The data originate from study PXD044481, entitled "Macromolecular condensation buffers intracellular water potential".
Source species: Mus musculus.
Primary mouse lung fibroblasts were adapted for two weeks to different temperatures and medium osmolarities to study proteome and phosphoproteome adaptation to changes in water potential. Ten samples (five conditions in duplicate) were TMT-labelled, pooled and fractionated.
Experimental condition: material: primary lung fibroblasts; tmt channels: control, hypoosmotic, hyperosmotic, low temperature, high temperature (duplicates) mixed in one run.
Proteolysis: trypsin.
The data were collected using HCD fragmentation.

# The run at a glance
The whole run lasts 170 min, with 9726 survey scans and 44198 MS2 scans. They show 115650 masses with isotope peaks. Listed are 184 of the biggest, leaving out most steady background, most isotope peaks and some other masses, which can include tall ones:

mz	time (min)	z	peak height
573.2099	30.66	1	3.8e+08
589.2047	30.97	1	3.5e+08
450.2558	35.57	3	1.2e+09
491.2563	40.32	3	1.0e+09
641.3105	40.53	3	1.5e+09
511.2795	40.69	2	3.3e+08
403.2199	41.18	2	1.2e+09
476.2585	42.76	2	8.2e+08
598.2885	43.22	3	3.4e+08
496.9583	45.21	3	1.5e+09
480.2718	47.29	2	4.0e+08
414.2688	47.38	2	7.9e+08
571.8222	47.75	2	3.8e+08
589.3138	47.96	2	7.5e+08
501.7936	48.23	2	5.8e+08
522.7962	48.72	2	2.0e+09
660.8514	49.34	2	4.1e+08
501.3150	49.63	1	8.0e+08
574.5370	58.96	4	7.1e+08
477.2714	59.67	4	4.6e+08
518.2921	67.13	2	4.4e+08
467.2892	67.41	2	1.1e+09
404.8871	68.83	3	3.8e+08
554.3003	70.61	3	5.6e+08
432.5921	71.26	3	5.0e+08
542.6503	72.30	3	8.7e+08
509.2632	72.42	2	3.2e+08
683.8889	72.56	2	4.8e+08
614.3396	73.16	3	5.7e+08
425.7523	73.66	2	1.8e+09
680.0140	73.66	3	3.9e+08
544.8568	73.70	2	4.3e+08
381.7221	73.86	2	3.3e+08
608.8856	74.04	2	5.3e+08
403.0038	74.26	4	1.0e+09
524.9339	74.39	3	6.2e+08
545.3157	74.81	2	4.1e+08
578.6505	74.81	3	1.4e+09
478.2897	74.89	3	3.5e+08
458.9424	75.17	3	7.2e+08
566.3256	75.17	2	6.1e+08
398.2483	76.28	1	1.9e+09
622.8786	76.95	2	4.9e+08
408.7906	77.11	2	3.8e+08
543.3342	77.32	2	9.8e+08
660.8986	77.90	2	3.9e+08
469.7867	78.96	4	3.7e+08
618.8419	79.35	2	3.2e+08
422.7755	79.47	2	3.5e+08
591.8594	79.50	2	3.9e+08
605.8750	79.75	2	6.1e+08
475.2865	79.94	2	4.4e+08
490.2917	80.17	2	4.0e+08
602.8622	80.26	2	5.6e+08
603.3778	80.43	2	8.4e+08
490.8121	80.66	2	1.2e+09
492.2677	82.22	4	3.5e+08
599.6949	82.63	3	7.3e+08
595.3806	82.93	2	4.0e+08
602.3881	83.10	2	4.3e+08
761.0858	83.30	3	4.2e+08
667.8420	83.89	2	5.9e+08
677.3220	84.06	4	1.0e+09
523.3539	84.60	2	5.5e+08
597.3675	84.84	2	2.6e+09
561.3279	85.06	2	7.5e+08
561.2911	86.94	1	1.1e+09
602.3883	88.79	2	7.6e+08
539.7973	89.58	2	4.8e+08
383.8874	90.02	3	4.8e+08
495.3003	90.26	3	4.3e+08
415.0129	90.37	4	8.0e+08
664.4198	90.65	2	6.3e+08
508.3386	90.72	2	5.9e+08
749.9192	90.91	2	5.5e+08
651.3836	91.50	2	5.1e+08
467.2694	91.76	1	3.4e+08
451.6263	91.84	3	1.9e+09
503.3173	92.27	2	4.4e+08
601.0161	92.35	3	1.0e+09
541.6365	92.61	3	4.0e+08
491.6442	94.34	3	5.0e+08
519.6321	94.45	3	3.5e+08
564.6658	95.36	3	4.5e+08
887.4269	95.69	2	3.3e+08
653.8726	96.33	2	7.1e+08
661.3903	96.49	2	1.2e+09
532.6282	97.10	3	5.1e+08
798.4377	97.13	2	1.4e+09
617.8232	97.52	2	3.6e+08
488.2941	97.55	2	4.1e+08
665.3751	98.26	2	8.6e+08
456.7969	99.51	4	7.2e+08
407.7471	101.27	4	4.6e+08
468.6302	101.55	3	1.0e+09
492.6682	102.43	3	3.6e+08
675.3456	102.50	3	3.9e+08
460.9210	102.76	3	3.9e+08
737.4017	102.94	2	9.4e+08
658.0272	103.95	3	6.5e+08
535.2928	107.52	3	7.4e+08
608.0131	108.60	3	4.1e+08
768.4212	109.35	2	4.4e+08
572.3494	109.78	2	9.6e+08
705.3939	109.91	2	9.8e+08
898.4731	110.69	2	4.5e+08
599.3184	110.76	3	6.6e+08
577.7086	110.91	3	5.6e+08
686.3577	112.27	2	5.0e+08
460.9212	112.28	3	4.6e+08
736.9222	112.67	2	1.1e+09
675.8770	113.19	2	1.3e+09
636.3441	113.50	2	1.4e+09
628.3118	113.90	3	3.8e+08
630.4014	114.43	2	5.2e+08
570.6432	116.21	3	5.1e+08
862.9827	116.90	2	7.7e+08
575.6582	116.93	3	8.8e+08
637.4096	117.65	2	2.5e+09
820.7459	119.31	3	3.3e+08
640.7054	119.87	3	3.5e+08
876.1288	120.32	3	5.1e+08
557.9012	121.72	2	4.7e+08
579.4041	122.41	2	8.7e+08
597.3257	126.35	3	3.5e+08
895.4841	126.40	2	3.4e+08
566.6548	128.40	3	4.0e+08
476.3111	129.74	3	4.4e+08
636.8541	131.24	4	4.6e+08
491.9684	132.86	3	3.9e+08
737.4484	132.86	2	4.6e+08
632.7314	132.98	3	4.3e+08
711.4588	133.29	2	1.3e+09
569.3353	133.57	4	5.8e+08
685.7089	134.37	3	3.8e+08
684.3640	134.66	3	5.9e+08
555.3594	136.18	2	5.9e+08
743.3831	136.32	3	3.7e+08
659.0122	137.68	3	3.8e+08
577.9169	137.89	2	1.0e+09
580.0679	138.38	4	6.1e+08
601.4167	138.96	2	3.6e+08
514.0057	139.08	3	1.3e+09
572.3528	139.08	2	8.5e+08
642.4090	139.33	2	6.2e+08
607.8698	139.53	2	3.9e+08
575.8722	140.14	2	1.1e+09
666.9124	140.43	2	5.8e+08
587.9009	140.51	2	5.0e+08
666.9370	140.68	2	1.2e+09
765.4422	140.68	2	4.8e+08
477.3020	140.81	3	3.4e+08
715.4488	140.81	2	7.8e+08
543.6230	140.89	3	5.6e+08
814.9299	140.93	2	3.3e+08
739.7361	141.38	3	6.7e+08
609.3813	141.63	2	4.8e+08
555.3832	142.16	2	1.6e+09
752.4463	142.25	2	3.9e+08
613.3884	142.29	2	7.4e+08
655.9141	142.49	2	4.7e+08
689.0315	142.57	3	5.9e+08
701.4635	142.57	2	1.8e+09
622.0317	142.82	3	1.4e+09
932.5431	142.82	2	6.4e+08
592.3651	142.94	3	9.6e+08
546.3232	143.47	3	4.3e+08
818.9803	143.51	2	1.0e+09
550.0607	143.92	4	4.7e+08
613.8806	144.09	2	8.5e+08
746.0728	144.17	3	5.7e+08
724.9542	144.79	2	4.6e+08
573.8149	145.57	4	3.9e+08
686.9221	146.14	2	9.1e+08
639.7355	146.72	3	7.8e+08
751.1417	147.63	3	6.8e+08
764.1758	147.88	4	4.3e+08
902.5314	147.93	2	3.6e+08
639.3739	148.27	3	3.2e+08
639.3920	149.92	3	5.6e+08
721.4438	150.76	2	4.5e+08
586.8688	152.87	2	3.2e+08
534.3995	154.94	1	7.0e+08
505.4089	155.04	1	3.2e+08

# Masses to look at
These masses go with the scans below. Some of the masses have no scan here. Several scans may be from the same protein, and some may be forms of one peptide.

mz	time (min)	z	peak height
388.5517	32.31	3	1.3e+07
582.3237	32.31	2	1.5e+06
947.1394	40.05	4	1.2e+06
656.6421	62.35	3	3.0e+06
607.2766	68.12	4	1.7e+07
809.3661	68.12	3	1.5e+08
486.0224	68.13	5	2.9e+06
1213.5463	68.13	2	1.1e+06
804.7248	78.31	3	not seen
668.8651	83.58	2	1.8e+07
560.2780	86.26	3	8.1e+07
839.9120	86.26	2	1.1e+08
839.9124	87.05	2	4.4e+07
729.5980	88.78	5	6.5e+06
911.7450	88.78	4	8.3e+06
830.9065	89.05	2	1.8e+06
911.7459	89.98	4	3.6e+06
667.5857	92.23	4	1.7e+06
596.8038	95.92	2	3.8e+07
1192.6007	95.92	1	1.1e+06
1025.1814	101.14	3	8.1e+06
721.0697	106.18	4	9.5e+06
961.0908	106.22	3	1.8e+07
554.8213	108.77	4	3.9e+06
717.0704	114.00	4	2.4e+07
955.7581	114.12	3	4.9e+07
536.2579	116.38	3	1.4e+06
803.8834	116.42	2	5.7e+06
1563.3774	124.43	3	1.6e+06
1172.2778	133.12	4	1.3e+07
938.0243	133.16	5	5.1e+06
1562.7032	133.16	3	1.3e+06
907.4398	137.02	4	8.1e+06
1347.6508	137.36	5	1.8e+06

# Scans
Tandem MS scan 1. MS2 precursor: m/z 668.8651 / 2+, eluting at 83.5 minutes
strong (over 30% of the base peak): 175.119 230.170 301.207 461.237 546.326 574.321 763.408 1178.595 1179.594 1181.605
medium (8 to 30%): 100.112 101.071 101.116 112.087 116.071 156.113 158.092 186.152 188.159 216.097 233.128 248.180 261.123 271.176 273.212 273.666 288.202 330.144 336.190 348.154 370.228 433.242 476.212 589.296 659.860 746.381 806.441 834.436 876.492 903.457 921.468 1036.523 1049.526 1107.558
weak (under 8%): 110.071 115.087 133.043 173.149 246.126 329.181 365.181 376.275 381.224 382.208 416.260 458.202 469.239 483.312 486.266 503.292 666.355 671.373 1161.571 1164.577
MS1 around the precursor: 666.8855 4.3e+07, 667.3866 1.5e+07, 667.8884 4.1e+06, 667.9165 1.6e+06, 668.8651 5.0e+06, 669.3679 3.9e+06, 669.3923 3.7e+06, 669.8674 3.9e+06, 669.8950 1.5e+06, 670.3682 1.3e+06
Ions assigned:
101.07,immonium Q
112.09,immonium R-NH3
133.04,immonium C(cam)
158.09,y1-NH3
175.12,y1
216.10,internal SQ
230.17,intact tag
233.13,internal PY-CO
261.12,internal PY
271.18,y2-NH3
273.21,a1
288.20,y2
301.21,b1
329.18,internal SQL
330.14,internal PYS-H2O
348.15,internal PYS
382.21,y6^2
416.26,y3
433.24,a2
461.24,b2
476.21,internal PYSQ
486.27,y4-NH3
503.29,y4
546.33,a3
574.32,b3
589.30,internal PYSQL
659.86,parent-H2O^2
666.36,y5
671.37,b4
746.38,y6-NH3
763.41,y6
806.44,a5
834.44,b5
876.49,y7
903.46,b6-H2O
921.47,b6
1036.52,y8
1049.53,b7
Peptide candidates:
1. (tmt)-AC(cam)IPYSQLR (secure, 99%)

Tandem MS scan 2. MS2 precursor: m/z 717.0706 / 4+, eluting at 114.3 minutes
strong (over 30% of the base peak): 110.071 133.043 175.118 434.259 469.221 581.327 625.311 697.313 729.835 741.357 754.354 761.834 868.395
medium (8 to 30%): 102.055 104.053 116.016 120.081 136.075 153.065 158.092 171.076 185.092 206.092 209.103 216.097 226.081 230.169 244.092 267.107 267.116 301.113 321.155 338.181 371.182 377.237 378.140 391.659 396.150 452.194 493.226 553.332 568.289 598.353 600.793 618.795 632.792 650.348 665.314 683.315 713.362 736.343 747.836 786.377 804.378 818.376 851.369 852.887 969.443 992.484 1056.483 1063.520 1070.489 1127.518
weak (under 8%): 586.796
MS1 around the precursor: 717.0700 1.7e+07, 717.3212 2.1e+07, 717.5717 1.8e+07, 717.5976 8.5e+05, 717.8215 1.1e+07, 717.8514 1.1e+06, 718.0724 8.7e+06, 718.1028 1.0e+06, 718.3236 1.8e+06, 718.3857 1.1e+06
Ions assigned:
102.06,immonium E
104.05,immonium M
110.07,immonium H
120.08,immonium F
133.04,immonium C(cam)
136.08,immonium Y
158.09,y1-NH3
175.12,y1
209.10,internal AH
216.10,internal TN
226.08,internal NE-H2O
230.17,intact tag
244.09,internal NE
267.11,internal HE
301.11,internal NEG
321.16,y2-NH3
338.18,y2
377.24,b1
378.14,internal HEE-H2O
396.15,internal HEE
434.26,b2
452.19,y3-NH3
469.22,y3
553.33,a3
568.29,y4
581.33,b3
625.31,y5
632.79,b9^2
697.31,b10^2
713.36,a4
736.34,y6-H2O
741.36,b4
754.35,y6
761.83,b11^2
818.38,b12^2
851.37,y7-NH3
868.40,y7
969.44,y8
992.48,b7-CH4SO
1056.48,b7
1063.52,b8-CH4SO
1070.49,y9
1127.52,b8
Peptide candidates:
1. (tmt)-FGFC(cam)PM(ox)AAHEEIC(cam)TTNEGVMYR (secure, 99%)

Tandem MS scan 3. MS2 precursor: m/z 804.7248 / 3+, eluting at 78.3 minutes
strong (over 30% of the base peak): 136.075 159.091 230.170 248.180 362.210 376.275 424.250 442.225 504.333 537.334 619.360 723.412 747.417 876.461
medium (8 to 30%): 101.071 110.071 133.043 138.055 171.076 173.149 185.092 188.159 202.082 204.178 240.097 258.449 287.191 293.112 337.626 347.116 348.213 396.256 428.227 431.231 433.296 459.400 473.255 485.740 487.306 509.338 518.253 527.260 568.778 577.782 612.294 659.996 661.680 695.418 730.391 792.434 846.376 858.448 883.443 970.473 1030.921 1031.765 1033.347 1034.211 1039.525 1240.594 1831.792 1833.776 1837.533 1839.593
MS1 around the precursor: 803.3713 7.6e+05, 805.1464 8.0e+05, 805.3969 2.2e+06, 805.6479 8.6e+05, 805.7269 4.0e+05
Ions assigned:
101.07,immonium Q
110.07,immonium H
133.04,immonium C(cam)
136.08,immonium Y
159.09,immonium W
202.08,internal SN
230.17,intact tag
287.19,b1
293.11,internal YE
347.12,internal WC(cam)
362.21,b4^2
376.28,y1
396.26,a2
424.25,b2
442.23,b5^2
485.74,b6^2
487.31,y2-NH3
504.33,y2
509.34,a3
527.26,b7-H2O^2
537.33,b3
568.78,y7-NH3^2
577.78,b8-H2O^2
612.29,y8-NH3^2
619.36,y3
695.42,a4
723.41,b4
730.39,y4-NH3
747.42,y4
858.45,y5-H2O
876.46,y5
883.44,b5
970.47,b6
1039.53,y6
1240.59,y8
Peptide candidates:
1. (tmt)-GHLWC(cam)STTSNYEQDQK(tmt) (secure, 99%)

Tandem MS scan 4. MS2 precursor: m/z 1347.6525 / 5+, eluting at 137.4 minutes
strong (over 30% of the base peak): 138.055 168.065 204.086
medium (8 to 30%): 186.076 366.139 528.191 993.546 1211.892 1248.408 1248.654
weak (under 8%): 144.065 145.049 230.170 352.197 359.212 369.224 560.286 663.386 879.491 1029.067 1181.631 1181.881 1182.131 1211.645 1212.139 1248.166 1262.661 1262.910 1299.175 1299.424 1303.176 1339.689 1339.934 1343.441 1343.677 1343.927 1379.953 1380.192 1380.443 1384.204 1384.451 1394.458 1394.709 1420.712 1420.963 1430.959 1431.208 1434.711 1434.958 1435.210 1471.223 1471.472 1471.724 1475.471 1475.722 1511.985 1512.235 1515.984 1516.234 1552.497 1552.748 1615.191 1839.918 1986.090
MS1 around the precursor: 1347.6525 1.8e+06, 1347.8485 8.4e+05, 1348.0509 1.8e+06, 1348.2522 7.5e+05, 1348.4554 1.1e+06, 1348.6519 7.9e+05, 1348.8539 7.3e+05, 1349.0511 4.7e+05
Ions assigned: -
Peptide candidates: unknown

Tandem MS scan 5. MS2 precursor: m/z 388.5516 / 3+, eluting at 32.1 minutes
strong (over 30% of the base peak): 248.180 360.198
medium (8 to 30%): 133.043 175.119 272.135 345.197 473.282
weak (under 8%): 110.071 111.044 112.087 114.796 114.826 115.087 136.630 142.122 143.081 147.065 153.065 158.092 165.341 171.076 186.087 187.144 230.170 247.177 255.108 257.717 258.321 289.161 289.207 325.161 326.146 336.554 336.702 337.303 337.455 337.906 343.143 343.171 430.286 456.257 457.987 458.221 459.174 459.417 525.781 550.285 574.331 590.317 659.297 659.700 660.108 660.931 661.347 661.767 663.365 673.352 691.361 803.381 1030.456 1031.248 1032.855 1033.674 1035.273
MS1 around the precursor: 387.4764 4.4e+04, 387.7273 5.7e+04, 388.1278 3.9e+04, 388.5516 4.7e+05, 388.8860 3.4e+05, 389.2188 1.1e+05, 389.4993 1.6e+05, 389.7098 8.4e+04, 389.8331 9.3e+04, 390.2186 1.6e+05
Ions assigned:
112.09,immonium R-NH3
133.04,immonium C(cam)
158.09,y1-NH3
175.12,y1
230.17,intact tag
272.14,y2-NH3
289.16,y2
343.17,y3-NH3
360.20,y3
430.29,b2
456.26,y4-NH3
473.28,y4
574.33,y5
590.32,b3
663.37,a4
673.35,b4-H2O
691.36,b4
803.38,y7-H2O
Peptide candidates:
1. (tmt)-ISC(cam)TIANR (secure, 99%)

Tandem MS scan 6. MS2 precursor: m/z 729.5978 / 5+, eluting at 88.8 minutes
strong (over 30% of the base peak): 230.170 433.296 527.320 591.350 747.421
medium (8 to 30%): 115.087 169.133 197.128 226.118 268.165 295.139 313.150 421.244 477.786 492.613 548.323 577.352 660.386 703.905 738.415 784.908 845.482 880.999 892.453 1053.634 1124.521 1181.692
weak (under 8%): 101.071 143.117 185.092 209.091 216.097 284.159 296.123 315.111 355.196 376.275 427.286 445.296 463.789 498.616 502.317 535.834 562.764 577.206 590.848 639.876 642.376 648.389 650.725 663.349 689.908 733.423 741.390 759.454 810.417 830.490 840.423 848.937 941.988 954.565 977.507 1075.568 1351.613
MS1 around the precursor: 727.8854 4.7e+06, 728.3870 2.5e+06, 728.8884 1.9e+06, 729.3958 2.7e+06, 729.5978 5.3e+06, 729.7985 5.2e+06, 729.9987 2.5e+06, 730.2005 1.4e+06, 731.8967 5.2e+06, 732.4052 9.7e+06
Ions assigned:
101.07,immonium Q
169.13,internal PV-CO
185.09,internal SP
197.13,internal PV
216.10,internal QS
226.12,internal QP
230.17,intact tag
268.17,internal PVA
284.16,internal SPV
295.14,internal PQS-H2O
313.15,internal PQS
315.11,internal PGC(cam)
355.20,internal SPVA
376.28,y1
421.24,b5^2
427.29,internal SK(tmt)-H2O
433.30,y2
445.30,internal SK(tmt)
477.79,b6^2
527.32,b7^2
548.32,y3
562.76,y8^2
577.21,internal PGC(cam)FD
591.35,b8^2
639.88,b9^2
660.39,internal SQSK(tmt)
663.35,y4
703.91,b10^2
738.42,b11-H2O^2
741.39,y9^2
747.42,b11^2
784.91,y10^2
810.42,y5
840.42,y11-NH3^2
845.48,b13^2
848.94,y11^2
881.00,b14^2
892.45,y12^2
941.99,y13^2
954.57,b6
977.51,y14^2
1053.63,b7
1075.57,y16^2
1124.52,y8
1181.69,b8
Peptide candidates:
1. (tmt)-RQAQQIVQPQSPVAVSQSK(tmt)PGC(cam)FDN(deam)GK(tmt) isolated at M+1 (probable, 90%)

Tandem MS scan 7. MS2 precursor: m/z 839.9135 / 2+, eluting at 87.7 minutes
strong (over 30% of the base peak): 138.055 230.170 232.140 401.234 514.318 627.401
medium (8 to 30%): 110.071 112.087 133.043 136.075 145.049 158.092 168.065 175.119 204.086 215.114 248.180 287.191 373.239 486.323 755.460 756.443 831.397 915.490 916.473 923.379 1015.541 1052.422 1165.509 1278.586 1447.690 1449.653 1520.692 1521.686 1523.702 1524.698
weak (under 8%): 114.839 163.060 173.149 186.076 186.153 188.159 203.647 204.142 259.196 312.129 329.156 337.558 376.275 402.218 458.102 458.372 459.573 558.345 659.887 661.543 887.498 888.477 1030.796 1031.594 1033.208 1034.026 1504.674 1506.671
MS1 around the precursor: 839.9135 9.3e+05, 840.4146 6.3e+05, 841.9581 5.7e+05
Ions assigned:
112.09,immonium R-NH3
133.04,immonium C(cam)
158.09,y1-NH3
175.12,y1
215.11,y2-NH3
230.17,intact tag
232.14,y2
259.20,a1
287.19,b1
329.16,y3-NH3
373.24,a2
401.23,b2
486.32,a3
514.32,b3
627.40,b4
756.44,b5
831.40,parent-NH3^2
888.48,a6
916.47,b6
923.38,y8
1015.54,b7
1052.42,y9
1165.51,y10
1278.59,y11
1447.69,b11
Peptide candidates:
1. (tmt)-GNLLQ(deam)C(cam)VC(cam)TGNGR (favoured, 80%)
2. (tmt)-GNLLQC(cam)VC(cam)TGN(deam)GR (outside chance, 20%)
Same sequence; the site is what is uncertain.

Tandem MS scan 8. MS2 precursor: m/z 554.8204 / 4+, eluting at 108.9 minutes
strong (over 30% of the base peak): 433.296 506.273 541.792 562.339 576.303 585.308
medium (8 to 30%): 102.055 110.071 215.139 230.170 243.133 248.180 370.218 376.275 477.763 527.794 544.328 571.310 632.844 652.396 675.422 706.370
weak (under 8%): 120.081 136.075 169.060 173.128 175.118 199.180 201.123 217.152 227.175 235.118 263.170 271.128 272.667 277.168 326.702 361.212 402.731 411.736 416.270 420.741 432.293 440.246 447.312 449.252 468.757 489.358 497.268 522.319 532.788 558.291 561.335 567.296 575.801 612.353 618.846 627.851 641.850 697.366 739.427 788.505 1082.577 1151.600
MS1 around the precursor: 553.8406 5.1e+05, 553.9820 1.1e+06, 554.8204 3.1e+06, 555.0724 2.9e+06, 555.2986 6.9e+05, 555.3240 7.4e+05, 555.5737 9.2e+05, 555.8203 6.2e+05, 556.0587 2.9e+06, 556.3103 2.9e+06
Ions assigned:
102.06,immonium E
120.08,immonium F
326.70,y3^2
361.21,b1
370.22,y4^2
652.40,y3
739.43,y4
Peptide candidates:
1. (tmt)-MK(tmt)ESVLM(ox)LASFEK(tmt) (uncertain, 55%)
2. (tmt)-M(ox)K(tmt)ESVLMLASFEK(tmt) (outside chance, 35%)
Same sequence; the site is what is uncertain.

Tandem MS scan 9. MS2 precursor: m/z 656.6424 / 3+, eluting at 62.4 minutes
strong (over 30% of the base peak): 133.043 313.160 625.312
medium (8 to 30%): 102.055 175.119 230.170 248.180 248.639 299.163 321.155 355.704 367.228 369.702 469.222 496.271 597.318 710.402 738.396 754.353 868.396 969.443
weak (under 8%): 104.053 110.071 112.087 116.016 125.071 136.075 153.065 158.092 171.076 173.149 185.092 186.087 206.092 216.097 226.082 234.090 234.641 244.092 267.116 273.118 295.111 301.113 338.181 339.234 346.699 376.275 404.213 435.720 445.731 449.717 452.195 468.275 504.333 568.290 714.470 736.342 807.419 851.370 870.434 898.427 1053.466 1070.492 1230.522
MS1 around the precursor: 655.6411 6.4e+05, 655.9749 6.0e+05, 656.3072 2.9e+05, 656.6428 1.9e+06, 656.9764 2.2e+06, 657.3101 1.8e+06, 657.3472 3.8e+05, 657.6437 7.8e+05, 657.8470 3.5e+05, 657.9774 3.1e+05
Compared with scan 2, the neutral mass is about 897.35 Da lighter. Recurring here: scan 2's y1, y2, y3, y4, y6, y7, y8 and y9. Moved by the same mass, divided by the ion's charge: scan 2's b10^2 to 248.64 (b2^2 here), b11^2 to 313.16 (b3^2 here), b12^2 to 369.70 (b4^2 here).
Ions assigned:
102.06,immonium E
104.05,immonium M
110.07,immonium H
112.09,immonium R-NH3
133.04,immonium C(cam)
136.08,immonium Y
158.09,y1-NH3
175.12,y1
216.10,internal TN
226.08,internal NE-H2O
230.17,intact tag
244.09,internal NE
248.64,b2^2
267.12,internal MY-CO
295.11,internal MY
301.11,internal NEG
313.16,b3^2
321.16,y2-NH3
338.18,y2
339.23,a1
367.23,b1
369.70,b4^2
449.72,b5^2
452.20,y3-NH3
468.28,a2
469.22,y3
496.27,b2
568.29,y4
597.32,a3
625.31,b3
710.40,a4
736.34,y6-H2O
738.40,b4
754.35,y6
851.37,y7-NH3
868.40,y7
870.43,a5
898.43,b5
969.44,y8
1053.47,y9-NH3
1070.49,y9
1230.52,y10
Peptide candidates:
1. (tmt)-HEEIC(cam)TTNEGVMYR (secure, 98%)

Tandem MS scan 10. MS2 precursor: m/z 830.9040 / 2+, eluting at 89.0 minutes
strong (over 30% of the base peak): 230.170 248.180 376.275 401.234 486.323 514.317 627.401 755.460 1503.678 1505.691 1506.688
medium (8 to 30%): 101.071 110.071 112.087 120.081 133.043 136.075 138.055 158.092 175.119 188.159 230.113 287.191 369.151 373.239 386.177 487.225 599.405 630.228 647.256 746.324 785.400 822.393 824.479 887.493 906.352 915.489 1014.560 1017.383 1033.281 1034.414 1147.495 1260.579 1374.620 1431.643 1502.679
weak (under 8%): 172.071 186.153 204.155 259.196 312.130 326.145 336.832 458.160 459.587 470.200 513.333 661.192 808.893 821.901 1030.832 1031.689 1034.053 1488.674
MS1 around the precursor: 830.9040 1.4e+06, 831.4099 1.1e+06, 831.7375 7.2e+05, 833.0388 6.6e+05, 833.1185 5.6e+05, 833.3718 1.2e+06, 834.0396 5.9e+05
Ions assigned:
101.07,immonium Q
112.09,immonium R-NH3
133.04,immonium C(cam)
158.09,y1-NH3
175.12,y1
230.17,intact tag
259.20,a1
287.19,b1
312.13,y3-NH3
369.15,y4-NH3
373.24,a2
386.18,y4
401.23,b2
470.20,y5-NH3
486.32,a3
487.23,y5
514.32,b3
599.41,a4
627.40,b4
630.23,y6-NH3
647.26,y6
746.32,y7
755.46,b5
821.90,parent-H2O^2
822.39,parent-NH3^2
887.49,a6
906.35,y8
915.49,b6
1014.56,b7
1017.38,y9-NH3
1034.41,y9
1147.50,y10
1260.58,y11
1374.62,y12
Peptide candidates:
1. (tmt)-GNLLQC(cam)VC(cam)TGN(-nh3)GR (favoured, 75%)
2. something unlisted (outside chance, 25%)

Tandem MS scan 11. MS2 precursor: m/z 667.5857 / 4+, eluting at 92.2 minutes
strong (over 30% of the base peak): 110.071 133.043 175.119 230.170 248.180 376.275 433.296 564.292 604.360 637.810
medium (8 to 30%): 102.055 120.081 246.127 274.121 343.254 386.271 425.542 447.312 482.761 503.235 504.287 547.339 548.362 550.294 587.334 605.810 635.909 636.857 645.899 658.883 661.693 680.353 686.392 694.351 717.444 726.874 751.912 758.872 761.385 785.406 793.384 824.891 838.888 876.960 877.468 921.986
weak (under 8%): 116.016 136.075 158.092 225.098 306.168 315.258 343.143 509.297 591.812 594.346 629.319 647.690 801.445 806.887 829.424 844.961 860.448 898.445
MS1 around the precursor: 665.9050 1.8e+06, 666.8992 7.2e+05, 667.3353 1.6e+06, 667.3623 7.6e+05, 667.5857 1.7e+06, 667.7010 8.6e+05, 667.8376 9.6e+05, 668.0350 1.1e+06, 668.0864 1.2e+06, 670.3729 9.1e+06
Ions assigned:
102.06,immonium E
110.07,immonium H
133.04,immonium C(cam)
136.08,immonium Y
230.17,intact tag
376.28,y1
386.27,b1
425.54,b9^3
433.30,y2
482.76,b7^2
547.34,y3
564.29,b8^2
587.33,y4-NH3
604.36,y4
637.81,b9^2
694.35,b10^2
717.44,y5
758.87,b11^2
838.89,b12^2
860.45,y6-NH3
877.47,y6
Peptide candidates:
1. (tmt)-RPHETGGYM(ox)LEC(cam)LC(cam)LGNGK(tmt) isolated at M+1 (secure, 99%)

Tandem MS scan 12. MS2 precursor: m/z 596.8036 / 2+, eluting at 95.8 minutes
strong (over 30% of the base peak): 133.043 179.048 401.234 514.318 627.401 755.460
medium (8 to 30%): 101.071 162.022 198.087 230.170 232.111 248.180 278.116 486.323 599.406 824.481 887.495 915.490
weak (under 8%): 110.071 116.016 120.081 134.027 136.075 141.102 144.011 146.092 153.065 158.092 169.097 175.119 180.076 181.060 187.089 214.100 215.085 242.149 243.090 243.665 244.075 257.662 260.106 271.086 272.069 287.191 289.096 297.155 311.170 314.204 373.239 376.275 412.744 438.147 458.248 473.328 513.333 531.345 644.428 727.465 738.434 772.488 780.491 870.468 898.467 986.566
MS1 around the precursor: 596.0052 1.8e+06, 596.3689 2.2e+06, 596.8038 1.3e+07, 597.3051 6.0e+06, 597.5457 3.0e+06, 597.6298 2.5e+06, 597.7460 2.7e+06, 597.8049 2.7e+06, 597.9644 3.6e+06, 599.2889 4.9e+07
Ions assigned:
101.07,immonium Q
133.04,immonium C(cam)
179.05,y1
230.17,intact tag
242.15,internal LQ
260.11,y2-H2O
278.12,y2
287.19,b1
289.10,internal QC(cam)
373.24,a2
401.23,b2
438.15,y3
486.32,a3
514.32,b3
599.41,a4
627.40,b4
727.47,a5
738.43,b5-NH3
755.46,b5
887.50,a6
898.47,b6-NH3
915.49,b6
Peptide candidates:
1. (tmt)-GNLLQC(cam)VC(cam) (secure, 99%)

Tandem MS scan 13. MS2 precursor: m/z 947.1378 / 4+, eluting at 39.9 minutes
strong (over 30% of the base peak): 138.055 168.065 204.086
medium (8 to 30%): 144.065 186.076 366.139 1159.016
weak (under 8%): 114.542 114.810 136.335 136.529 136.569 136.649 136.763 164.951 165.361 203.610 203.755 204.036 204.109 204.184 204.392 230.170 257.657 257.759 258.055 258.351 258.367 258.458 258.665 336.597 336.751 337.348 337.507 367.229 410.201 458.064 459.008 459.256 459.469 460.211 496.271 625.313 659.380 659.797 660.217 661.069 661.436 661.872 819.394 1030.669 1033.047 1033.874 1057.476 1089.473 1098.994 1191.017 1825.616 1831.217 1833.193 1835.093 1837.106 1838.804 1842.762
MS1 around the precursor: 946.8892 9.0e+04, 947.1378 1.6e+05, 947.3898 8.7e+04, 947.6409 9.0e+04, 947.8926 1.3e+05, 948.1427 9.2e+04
Ions assigned:
138.06,ox HexNAc fragment
144.07,ox HexNAc fragment
168.07,ox HexNAc-2H2O
186.08,ox HexNAc-H2O
204.09,ox HexNAc
230.17,intact tag
366.14,ox HexHexNAc
367.23,b1
410.20,b5^2
496.27,b2
625.31,b3
819.39,b5
1089.47,Y0^2
1191.02,Y1^2
Peptide candidates:
1. (tmt)-HEEGHM(ox)LNC(cam)TC(cam)FGQGR, glycosylated (about 1607 Da of glycan, composition uncertain), taking the precursor as the M+1 isotope peak (probable, 90%)

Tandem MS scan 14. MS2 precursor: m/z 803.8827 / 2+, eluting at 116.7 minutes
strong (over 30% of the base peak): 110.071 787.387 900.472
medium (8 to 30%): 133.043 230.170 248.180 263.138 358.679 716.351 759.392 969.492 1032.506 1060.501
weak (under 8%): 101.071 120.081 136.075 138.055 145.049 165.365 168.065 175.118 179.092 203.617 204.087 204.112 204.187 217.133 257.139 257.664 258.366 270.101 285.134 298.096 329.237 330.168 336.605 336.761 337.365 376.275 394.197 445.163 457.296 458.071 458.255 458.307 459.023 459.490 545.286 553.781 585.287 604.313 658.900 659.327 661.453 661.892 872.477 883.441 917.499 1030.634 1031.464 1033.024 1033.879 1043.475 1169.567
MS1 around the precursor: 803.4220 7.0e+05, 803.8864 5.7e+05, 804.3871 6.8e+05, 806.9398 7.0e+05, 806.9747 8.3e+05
Ions assigned:
110.07,immonium H
120.08,immonium F
133.04,immonium C(cam)
230.17,intact tag
257.14,internal HF-CO
263.14,y2
270.10,internal C(cam)H-CO
285.13,internal HF
298.10,internal C(cam)H
445.16,internal C(cam)HF
458.26,b3
545.29,b4
659.33,b5
716.35,b6
759.39,a7
787.39,b7
872.48,a8
883.44,b8-NH3
900.47,b8
1032.51,a9
1043.48,b9-NH3
1060.50,b9
Peptide candidates:
1. (tmt)-GGNSNGALC(cam)HFPF (secure, 99%)

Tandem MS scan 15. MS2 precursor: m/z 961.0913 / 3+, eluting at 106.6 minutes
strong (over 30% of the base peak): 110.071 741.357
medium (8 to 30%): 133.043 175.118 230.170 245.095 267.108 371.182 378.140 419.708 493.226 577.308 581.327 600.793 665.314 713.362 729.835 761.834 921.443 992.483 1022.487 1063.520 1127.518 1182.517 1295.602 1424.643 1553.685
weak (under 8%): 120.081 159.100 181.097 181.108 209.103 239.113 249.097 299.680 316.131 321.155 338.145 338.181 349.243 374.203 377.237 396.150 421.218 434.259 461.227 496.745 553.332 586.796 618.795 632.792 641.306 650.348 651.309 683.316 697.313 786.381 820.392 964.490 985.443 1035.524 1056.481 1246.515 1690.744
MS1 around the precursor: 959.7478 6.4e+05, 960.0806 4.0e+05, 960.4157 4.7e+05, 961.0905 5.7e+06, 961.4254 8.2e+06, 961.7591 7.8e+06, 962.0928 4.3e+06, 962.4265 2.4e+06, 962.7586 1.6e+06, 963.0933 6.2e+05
Against scan 2, this peptide measures about 16.00 Da heavier. Recurring here: scan 2's b4, b7, b8, b9^2, b10^2, b11^2, y1 and y2. Shifted by that mass: scan 2's y5 to 641.31.
Ions assigned:
110.07,immonium H
120.08,immonium F
133.04,immonium C(cam)
175.12,y1
181.11,internal AH-CO
209.10,internal AH
230.17,intact tag
239.11,internal HE-CO
245.10,internal PM(ox)
249.10,internal HE-H2O
267.11,internal HE
316.13,internal PM(ox)A
321.16,y5^2
338.15,internal AHE
338.18,y2
349.24,a1
377.24,b1
378.14,internal HEE-H2O
396.15,internal HEE
421.22,y3-CH4SO
434.26,b2
461.23,y8-CH4SO^2
493.23,y8^2
553.33,a3
577.31,y5-CH4SO
581.33,b3
632.79,b9^2
641.31,y5
697.31,b10^2
713.36,a4
741.36,b4
761.83,b11^2
820.39,b5-H2O
921.44,y8-CH4SO
985.44,b6
992.48,b7-CH4SO
1022.49,y9-CH4SO
1056.48,b7
1063.52,b8-CH4SO
1127.52,b8
1182.52,y10-CH4SO
1246.52,y10
1295.60,y11-CH4SO
1424.64,y12-CH4SO
1553.69,y13-CH4SO
1690.74,y14-CH4SO
Peptide candidates:
1. (tmt)-FGFC(cam)PM(ox)AAHEEIC(cam)TTNEGVM(ox)YR (secure, 99%)

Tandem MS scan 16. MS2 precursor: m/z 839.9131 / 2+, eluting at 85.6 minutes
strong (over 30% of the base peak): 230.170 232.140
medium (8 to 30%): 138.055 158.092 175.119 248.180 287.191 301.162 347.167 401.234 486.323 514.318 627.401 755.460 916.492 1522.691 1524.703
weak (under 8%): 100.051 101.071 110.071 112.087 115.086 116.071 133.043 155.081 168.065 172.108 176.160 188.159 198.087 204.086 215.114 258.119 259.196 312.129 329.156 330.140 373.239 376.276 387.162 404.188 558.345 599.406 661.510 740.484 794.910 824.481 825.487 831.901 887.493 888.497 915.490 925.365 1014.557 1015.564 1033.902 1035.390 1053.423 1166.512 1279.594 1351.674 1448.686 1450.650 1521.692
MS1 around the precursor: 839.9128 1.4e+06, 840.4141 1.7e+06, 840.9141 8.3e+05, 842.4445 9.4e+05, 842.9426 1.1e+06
Relative to scan 12, the neutral mass is about 486.22 Da heavier. The peaks in common include scan 12's b1, b2, b3, b4, b5 and b6.
Ions assigned:
101.07,immonium Q
112.09,immonium R-NH3
133.04,immonium C(cam)
158.09,y1-NH3
175.12,y1
215.11,y2-NH3
230.17,intact tag
232.14,y2
259.20,a1
287.19,b1
329.16,y3-H2O
330.14,y3-NH3
347.17,y3
373.24,a2
387.16,y4-NH3
401.23,b2
404.19,y4
486.32,a3
514.32,b3
599.41,a4
627.40,b4
755.46,b5
887.49,a6
888.50,a6 iso1
915.49,b6
1014.56,b7
1035.39,y9-NH3
Peptide candidates:
1. (tmt)-GNLLQC(cam)VC(cam)TGN(deam)GR (secure, 99%)

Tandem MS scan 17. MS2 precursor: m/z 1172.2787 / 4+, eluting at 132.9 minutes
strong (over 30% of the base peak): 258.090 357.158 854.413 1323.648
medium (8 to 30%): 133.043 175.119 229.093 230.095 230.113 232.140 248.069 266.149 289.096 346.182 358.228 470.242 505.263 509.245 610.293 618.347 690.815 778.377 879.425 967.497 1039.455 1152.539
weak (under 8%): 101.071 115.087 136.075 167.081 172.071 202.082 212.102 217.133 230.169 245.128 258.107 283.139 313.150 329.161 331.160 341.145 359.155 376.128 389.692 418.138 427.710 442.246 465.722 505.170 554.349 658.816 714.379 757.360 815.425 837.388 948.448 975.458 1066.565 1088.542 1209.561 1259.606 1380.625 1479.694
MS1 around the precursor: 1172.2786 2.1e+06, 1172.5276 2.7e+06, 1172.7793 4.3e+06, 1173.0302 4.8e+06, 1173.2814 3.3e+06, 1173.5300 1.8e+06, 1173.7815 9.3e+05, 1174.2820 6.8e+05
Ions assigned:
101.07,immonium Q
133.04,immonium C(cam)
136.08,immonium Y
172.07,internal GN
175.12,y1
202.08,internal NS
212.10,internal TQ-H2O
217.13,internal PF-CO
229.09,internal GNG
230.10,internal PC(cam)-CO
230.11,internal TQ
230.17,intact tag
232.14,y2
245.13,internal PF
248.07,internal SC(cam)
258.09,internal PC(cam)
258.11,internal QE
289.10,internal C(cam)Q
313.15,internal TQT-H2O
331.16,internal TQT
341.15,internal QET-H2O
346.18,y3
357.16,internal PC(cam)V
358.23,b1
359.16,internal QET
376.13,internal SC(cam)Q
418.14,internal C(cam)QE
427.71,y7^2
470.24,internal PC(cam)VL
505.17,internal SC(cam)QE
505.26,b2
509.25,y4
554.35,b3-CH4SO
610.29,y5
618.35,b3
714.38,b4-CH4SO
757.36,y6
778.38,b4
815.43,b5-CH4SO
837.39,y7-NH3
854.41,y7
879.43,b5
967.50,y8
975.46,b6-CH4SO
1039.46,b6
1066.57,y9
1088.54,b7-CH4SO
1152.54,b7
1209.56,b8
1259.61,b9-CH4SO
1323.65,y11
1380.63,b10
1479.69,b11
Peptide candidates:
1. (tmt)-QM(ox)LC(cam)TC(cam)LGNGVSC(cam)QETAVTQTYGGNSNGEPC(cam)VLPFTYNGR (secure, 99%)

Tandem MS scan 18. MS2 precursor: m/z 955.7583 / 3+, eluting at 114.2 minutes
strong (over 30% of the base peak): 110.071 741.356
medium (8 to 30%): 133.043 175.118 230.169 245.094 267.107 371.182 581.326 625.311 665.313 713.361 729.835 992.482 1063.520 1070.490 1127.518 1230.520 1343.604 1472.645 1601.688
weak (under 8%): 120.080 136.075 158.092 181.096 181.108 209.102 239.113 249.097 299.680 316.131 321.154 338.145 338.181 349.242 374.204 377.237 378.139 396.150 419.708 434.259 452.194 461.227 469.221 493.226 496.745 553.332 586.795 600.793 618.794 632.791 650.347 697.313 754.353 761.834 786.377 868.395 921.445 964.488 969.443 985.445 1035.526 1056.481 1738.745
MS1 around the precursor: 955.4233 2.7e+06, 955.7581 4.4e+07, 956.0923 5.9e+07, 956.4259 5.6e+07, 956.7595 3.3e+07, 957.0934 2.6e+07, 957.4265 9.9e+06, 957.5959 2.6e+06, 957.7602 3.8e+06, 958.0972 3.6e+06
The same neutral mass as scan 2, in a different charge state and at about the same time. Recurring here: that scan's y1, y2, y3, y5, y6, y7, y8 and y9.
Ions assigned:
110.07,immonium H
120.08,immonium F
133.04,immonium C(cam)
136.08,immonium Y
158.09,y1-NH3
175.12,y1
181.11,internal AH-CO
209.10,internal AH
230.17,intact tag
239.11,internal HE-CO
245.09,internal PM(ox)
249.10,internal HE-H2O
267.11,internal HE
316.13,internal PM(ox)A
321.15,y2-NH3
338.15,internal AHE
338.18,y2
349.24,a1
377.24,b1
378.14,internal HEE-H2O
396.15,internal HEE
434.26,b2
452.19,y3-NH3
469.22,y3
553.33,a3
581.33,b3
625.31,y5
632.79,b9^2
697.31,b10^2
713.36,a4
741.36,b4
754.35,y6
761.83,b11^2
868.40,y7
921.45,b6-CH4SO
969.44,y8
985.45,b6
992.48,b7-CH4SO
1056.48,b7
1063.52,b8-CH4SO
1070.49,y9
1127.52,b8
1230.52,y10
1343.60,y11
1472.65,y12
1601.69,y13
1738.75,y14
Peptide candidates:
1. (tmt)-FGFC(cam)PM(ox)AAHEEIC(cam)TTNEGVMYR (secure, 99%)

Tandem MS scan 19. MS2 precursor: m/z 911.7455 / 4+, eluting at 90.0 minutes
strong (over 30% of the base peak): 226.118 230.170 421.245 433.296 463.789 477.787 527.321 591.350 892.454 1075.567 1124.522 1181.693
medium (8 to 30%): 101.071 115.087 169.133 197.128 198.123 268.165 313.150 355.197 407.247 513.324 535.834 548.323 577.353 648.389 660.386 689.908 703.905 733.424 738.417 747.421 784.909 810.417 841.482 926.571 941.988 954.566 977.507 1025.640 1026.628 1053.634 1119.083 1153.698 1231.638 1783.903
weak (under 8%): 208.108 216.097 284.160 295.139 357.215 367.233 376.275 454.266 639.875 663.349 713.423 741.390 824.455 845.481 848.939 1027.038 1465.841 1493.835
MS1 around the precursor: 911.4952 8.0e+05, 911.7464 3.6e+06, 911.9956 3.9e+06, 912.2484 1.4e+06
Ions assigned:
101.07,immonium Q
169.13,internal PV-CO
197.13,internal PV
198.12,internal QP-CO
216.10,internal QS
226.12,internal QP
230.17,intact tag
268.17,internal PVA
284.16,internal SPV
295.14,internal PQS-H2O
313.15,internal PQS
355.20,internal SPVA
357.22,b4^2
367.23,internal PVAV
376.28,y1
421.25,b5^2
433.30,y2
454.27,internal PVAVS
477.79,b6^2
527.32,b7^2
548.32,y3
591.35,b8^2
639.88,b9^2
660.39,internal SQSK(tmt)
663.35,y4
703.91,b10^2
713.42,b4
738.42,b11-H2O^2
741.39,y9^2
747.42,b11^2
784.91,y10^2
810.42,y5
824.46,b5-NH3
841.48,b5
845.48,b13^2
848.94,y11^2
892.45,y12^2
926.57,a6
941.99,y13^2
954.57,b6
977.51,y14^2
1025.64,a7
1027.04,y15^2
1053.63,b7
1075.57,y16^2
1119.08,y17^2
1124.52,y8
1153.70,a8
1181.69,b8
1231.64,y19^2
1465.84,a11
1493.84,b11
1783.90,y12
Peptide candidates:
1. (tmt)-RQAQQIVQPQSPVAVSQSK(tmt)PGC(cam)FDN(deam)GK(tmt) isolated at M+1 (probable, 90%)

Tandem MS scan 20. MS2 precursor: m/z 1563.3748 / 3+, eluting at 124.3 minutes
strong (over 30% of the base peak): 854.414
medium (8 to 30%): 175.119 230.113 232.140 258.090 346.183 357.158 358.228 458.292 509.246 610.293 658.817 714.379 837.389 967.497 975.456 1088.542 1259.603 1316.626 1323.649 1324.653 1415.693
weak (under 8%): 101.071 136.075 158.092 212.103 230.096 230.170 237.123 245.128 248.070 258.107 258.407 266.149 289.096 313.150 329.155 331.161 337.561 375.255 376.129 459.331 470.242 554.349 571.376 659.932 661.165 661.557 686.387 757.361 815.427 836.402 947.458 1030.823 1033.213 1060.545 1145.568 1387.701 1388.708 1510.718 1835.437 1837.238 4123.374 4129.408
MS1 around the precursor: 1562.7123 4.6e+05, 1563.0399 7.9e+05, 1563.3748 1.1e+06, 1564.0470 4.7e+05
Ions assigned:
101.07,immonium Q
136.08,immonium Y
158.09,y1-NH3
175.12,y1
212.10,internal TQ-H2O
230.10,internal PC(cam)-CO
230.11,internal TQ
230.17,intact tag
232.14,y2
245.13,internal PF
248.07,internal SC(cam)
258.09,internal PC(cam)
258.11,internal QE
289.10,internal C(cam)Q
313.15,internal TQT-H2O
329.16,y3-NH3
331.16,internal TQT
346.18,y3
357.16,internal PC(cam)V
358.23,b1
376.13,internal SC(cam)Q
470.24,internal PC(cam)VL
509.25,y4
554.35,b3-CH4SO
610.29,y5
714.38,b4-CH4SO
757.36,y6
815.43,b5-CH4SO
836.40,y7-H2O
837.39,y7-NH3
854.41,y7
967.50,y8
975.46,b6-CH4SO
1088.54,b7-CH4SO
1145.57,b8-CH4SO
1259.60,b9-CH4SO
1316.63,b10-CH4SO
1323.65,y11
1324.65,y11 iso1
1415.69,b11-CH4SO
Peptide candidates:
1. (tmt)-QM(ox)LC(cam)TC(cam)LGNGVSC(cam)QETAVTQTYGGNSNGEPC(cam)VLPFTYNGR isolated at M+2 (favoured, 70%)
2. (tmt)-QM(ox)LC(cam)TC(cam)LGN(deam)GVSC(cam)QETAVTQTYGGNSNGEPC(cam)VLPFTYNGR isolated at M+1 (outside chance, 10%)
3. (tmt)-QM(ox)LC(cam)TC(cam)LGNGVSC(cam)QETAVTQTYGGNSN(deam)GEPC(cam)VLPFTYNGR isolated at M+1 (outside chance, 5%)
4. something unlisted (outside chance, 15%)
Deamidation and a 13C precursor both add about 1 Da.

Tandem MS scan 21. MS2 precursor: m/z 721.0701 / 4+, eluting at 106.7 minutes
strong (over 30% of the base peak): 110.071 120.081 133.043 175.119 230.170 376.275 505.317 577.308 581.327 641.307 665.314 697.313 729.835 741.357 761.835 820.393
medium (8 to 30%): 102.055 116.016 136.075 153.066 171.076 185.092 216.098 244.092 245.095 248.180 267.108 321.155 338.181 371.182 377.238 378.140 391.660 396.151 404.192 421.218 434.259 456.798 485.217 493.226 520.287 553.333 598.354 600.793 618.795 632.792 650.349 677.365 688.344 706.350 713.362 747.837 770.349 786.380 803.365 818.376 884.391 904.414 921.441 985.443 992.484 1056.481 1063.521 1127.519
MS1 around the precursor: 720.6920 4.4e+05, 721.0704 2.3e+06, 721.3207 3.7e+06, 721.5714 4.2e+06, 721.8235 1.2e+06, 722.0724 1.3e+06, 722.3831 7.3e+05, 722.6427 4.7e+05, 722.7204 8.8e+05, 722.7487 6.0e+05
The same neutral mass as scan 15, in a different charge state and at about the same time. Recurring here: scan 15's b9^2, b10^2, b11^2, y1, y2, y5, y5^2 and y8^2.
Ions assigned:
102.06,immonium E
110.07,immonium H
120.08,immonium F
133.04,immonium C(cam)
136.08,immonium Y
175.12,y1
216.10,internal TN
230.17,intact tag
244.09,internal NE
245.10,internal PM(ox)
267.11,internal HE
321.16,y5^2
338.18,y2
377.24,b1
378.14,internal HEE-H2O
396.15,internal HEE
421.22,y3-CH4SO
434.26,b2
485.22,y3
493.23,y8^2
520.29,y4-CH4SO
553.33,a3
577.31,y5-CH4SO
581.33,b3
632.79,b9^2
641.31,y5
697.31,b10^2
706.35,y6-CH4SO
713.36,a4
741.36,b4
761.84,b11^2
770.35,y6
818.38,b12^2
820.39,b5-H2O
884.39,y7
921.44,y8-CH4SO
985.44,b6
992.48,b7-CH4SO
1056.48,b7
1063.52,b8-CH4SO
1127.52,b8
Peptide candidates:
1. (tmt)-FGFC(cam)PM(ox)AAHEEIC(cam)TTNEGVM(ox)YR (secure, 99%)

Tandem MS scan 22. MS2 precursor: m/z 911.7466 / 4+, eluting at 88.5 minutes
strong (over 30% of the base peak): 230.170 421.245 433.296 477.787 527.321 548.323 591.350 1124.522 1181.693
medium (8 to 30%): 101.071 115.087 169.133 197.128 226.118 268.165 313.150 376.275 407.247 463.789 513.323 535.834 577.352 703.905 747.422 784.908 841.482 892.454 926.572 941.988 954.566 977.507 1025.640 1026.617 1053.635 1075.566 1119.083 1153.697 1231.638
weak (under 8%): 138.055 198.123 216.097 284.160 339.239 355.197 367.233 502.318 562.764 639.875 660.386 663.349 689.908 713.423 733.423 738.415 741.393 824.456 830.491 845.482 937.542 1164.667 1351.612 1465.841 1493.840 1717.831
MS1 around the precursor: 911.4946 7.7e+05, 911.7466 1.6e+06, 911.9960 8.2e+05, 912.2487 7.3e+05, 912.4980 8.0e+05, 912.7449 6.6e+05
Ions assigned:
101.07,immonium Q
169.13,internal PV-CO
197.13,internal PV
198.12,internal QP-CO
216.10,internal QS
226.12,internal QP
230.17,intact tag
268.17,internal PVA
284.16,internal SPV
313.15,internal PQS
355.20,internal SPVA
367.23,internal PVAV
376.28,y1
421.25,b5^2
433.30,y2
477.79,b6^2
527.32,b7^2
548.32,y3
562.76,y8^2
591.35,b8^2
639.88,b9^2
660.39,internal SQSK(tmt)
663.35,y4
703.91,b10^2
713.42,b4
738.42,b11-H2O^2
741.39,y9^2
747.42,b11^2
784.91,y10^2
824.46,b5-NH3
841.48,b5
845.48,b13^2
892.45,y12^2
926.57,a6
937.54,b6-NH3
941.99,y13^2
954.57,b6
977.51,y14^2
1025.64,a7
1053.64,b7
1075.57,y16^2
1119.08,y17^2
1124.52,y8
1153.70,a8
1164.67,b8-NH3
1181.69,b8
1231.64,y19^2
1465.84,a11
1493.84,b11
Peptide candidates:
1. (tmt)-RQAQQIVQPQSPVAVSQSK(tmt)PGC(cam)FDN(deam)GK(tmt) isolated at M+1 (probable, 90%)

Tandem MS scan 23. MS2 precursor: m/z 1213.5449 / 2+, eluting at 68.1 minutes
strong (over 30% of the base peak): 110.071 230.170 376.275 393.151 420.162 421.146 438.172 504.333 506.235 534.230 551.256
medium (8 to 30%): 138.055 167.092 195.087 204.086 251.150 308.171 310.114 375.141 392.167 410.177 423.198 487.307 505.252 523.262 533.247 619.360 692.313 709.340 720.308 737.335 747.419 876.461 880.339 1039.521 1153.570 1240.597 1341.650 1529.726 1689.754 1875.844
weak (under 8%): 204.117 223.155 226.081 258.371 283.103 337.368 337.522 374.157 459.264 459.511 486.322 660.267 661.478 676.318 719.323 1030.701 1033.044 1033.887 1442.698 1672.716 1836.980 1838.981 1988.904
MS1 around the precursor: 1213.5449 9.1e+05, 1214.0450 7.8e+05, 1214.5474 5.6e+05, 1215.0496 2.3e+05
Relative to scan 3, this peptide measures about 13.92 Da heavier. Recurring here: that scan's y1, y2, y3, y4, y5, y6 and y8. Moved by the same mass: that scan's b2 to 438.17 (b4 here), b3 to 551.26 (b5 here), b4 to 737.34 (b6 here).
Ions assigned:
110.07,immonium H
167.09,internal GH-CO
195.09,internal GH
223.16,internal HL-CO
226.08,b2-H2O
230.17,intact tag
251.15,internal HL
283.10,b3-H2O
308.17,internal GHL
310.11,internal DGH
376.28,y1
410.18,a4
420.16,b4-H2O
421.15,b4-NH3
423.20,internal DGHL
438.17,b4
486.32,y2-H2O
487.31,y2-NH3
504.33,y2
523.26,a5
533.25,b5-H2O
534.23,b5-NH3
551.26,b5
619.36,y3
709.34,a6
719.32,b6-H2O
720.31,b6-NH3
737.34,b6
747.42,y4
876.46,y5
880.34,b7-NH3
1039.52,y6
1153.57,y7
1240.60,y8
1341.65,y9
1442.70,y10
1529.73,y11
1672.72,y12-NH3
1689.75,y12
1875.84,y13
1988.90,y14
Peptide candidates:
1. QDGHLWC(cam)STTSNYEQDQK(tmt) (secure, 99%)

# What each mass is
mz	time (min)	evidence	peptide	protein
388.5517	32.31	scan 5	(tmt)-ISC(cam)TIANR	Fn1
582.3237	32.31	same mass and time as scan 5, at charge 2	(tmt)-ISC(cam)TIANR	Fn1
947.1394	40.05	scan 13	(tmt)-HEEGHM(ox)LNC(cam)TC(cam)FGQGR plus an N-glycan near 1607 Da; its composition is open, taking the precursor as the M+1 isotope peak	Fn1
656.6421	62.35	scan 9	(tmt)-HEEIC(cam)TTNEGVMYR	Fn1
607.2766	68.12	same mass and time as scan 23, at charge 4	QDGHLWC(cam)STTSNYEQDQK(tmt)	Fn1
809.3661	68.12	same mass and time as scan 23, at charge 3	QDGHLWC(cam)STTSNYEQDQK(tmt)	Fn1
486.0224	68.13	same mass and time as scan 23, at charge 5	QDGHLWC(cam)STTSNYEQDQK(tmt)	Fn1
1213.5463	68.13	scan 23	QDGHLWC(cam)STTSNYEQDQK(tmt)	Fn1
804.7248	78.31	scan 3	(tmt)-GHLWC(cam)STTSNYEQDQK(tmt)	Fn1
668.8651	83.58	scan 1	(tmt)-AC(cam)IPYSQLR	Fn1
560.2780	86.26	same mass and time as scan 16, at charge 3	(tmt)-GNLLQC(cam)VC(cam)TGN(deam)GR	Fn1
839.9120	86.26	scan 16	(tmt)-GNLLQC(cam)VC(cam)TGN(deam)GR	Fn1
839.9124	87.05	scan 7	(tmt)-GNLLQ(deam)C(cam)VC(cam)TGNGR (site uncertain)	Fn1
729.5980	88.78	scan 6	(tmt)-RQAQQIVQPQSPVAVSQSK(tmt)PGC(cam)FDN(deam)GK(tmt) isolated at M+1	Fn1
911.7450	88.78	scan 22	(tmt)-RQAQQIVQPQSPVAVSQSK(tmt)PGC(cam)FDN(deam)GK(tmt) isolated at M+1	Fn1
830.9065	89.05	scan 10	(tmt)-GNLLQC(cam)VC(cam)TGN(-nh3)GR (uncertain)	Fn1, if the peptide is right
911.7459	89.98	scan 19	(tmt)-RQAQQIVQPQSPVAVSQSK(tmt)PGC(cam)FDN(deam)GK(tmt) isolated at M+1	Fn1
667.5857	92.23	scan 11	(tmt)-RPHETGGYM(ox)LEC(cam)LC(cam)LGNGK(tmt) isolated at M+1	Fn1
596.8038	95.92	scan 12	(tmt)-GNLLQC(cam)VC(cam)	Fn1
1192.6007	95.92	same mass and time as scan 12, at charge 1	(tmt)-GNLLQC(cam)VC(cam)	Fn1
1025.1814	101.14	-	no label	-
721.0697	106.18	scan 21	(tmt)-FGFC(cam)PM(ox)AAHEEIC(cam)TTNEGVM(ox)YR	Fn1
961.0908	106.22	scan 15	(tmt)-FGFC(cam)PM(ox)AAHEEIC(cam)TTNEGVM(ox)YR	Fn1
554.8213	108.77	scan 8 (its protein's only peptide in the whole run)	(tmt)-MK(tmt)ESVLM(ox)LASFEK(tmt) (site uncertain)	Polr3a (rests on one peptide)
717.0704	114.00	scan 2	(tmt)-FGFC(cam)PM(ox)AAHEEIC(cam)TTNEGVMYR	Fn1
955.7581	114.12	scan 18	(tmt)-FGFC(cam)PM(ox)AAHEEIC(cam)TTNEGVMYR	Fn1
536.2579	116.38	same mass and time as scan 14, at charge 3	(tmt)-GGNSNGALC(cam)HFPF	Fn1
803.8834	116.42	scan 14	(tmt)-GGNSNGALC(cam)HFPF	Fn1
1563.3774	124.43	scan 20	(tmt)-QM(ox)LC(cam)TC(cam)LGNGVSC(cam)QETAVTQTYGGNSNGEPC(cam)VLPFTYNGR isolated at M+2 (uncertain)	Fn1
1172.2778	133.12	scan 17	(tmt)-QM(ox)LC(cam)TC(cam)LGNGVSC(cam)QETAVTQTYGGNSNGEPC(cam)VLPFTYNGR	Fn1
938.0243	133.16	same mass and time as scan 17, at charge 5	(tmt)-QM(ox)LC(cam)TC(cam)LGNGVSC(cam)QETAVTQTYGGNSNGEPC(cam)VLPFTYNGR	Fn1
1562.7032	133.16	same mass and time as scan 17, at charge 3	(tmt)-QM(ox)LC(cam)TC(cam)LGNGVSC(cam)QETAVTQTYGGNSNGEPC(cam)VLPFTYNGR	Fn1
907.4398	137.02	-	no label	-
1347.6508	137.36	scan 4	no label	-

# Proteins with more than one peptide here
- Scans 1, 2, 3, 5, 6, 7, 9, 11, 12, 13, 14, 15, 16, 17, 18, 19, 20, 21, 22 and 23: 13 peptides of Fibronectin (Fn1, P11276). These scans cover residues 32-58, 134-141, 157-175, 254-266, 330-369, 380-397, 412-424, 458-479, 507-515 and 535-550 of its 2477 residues. Scan 10 may belong here too.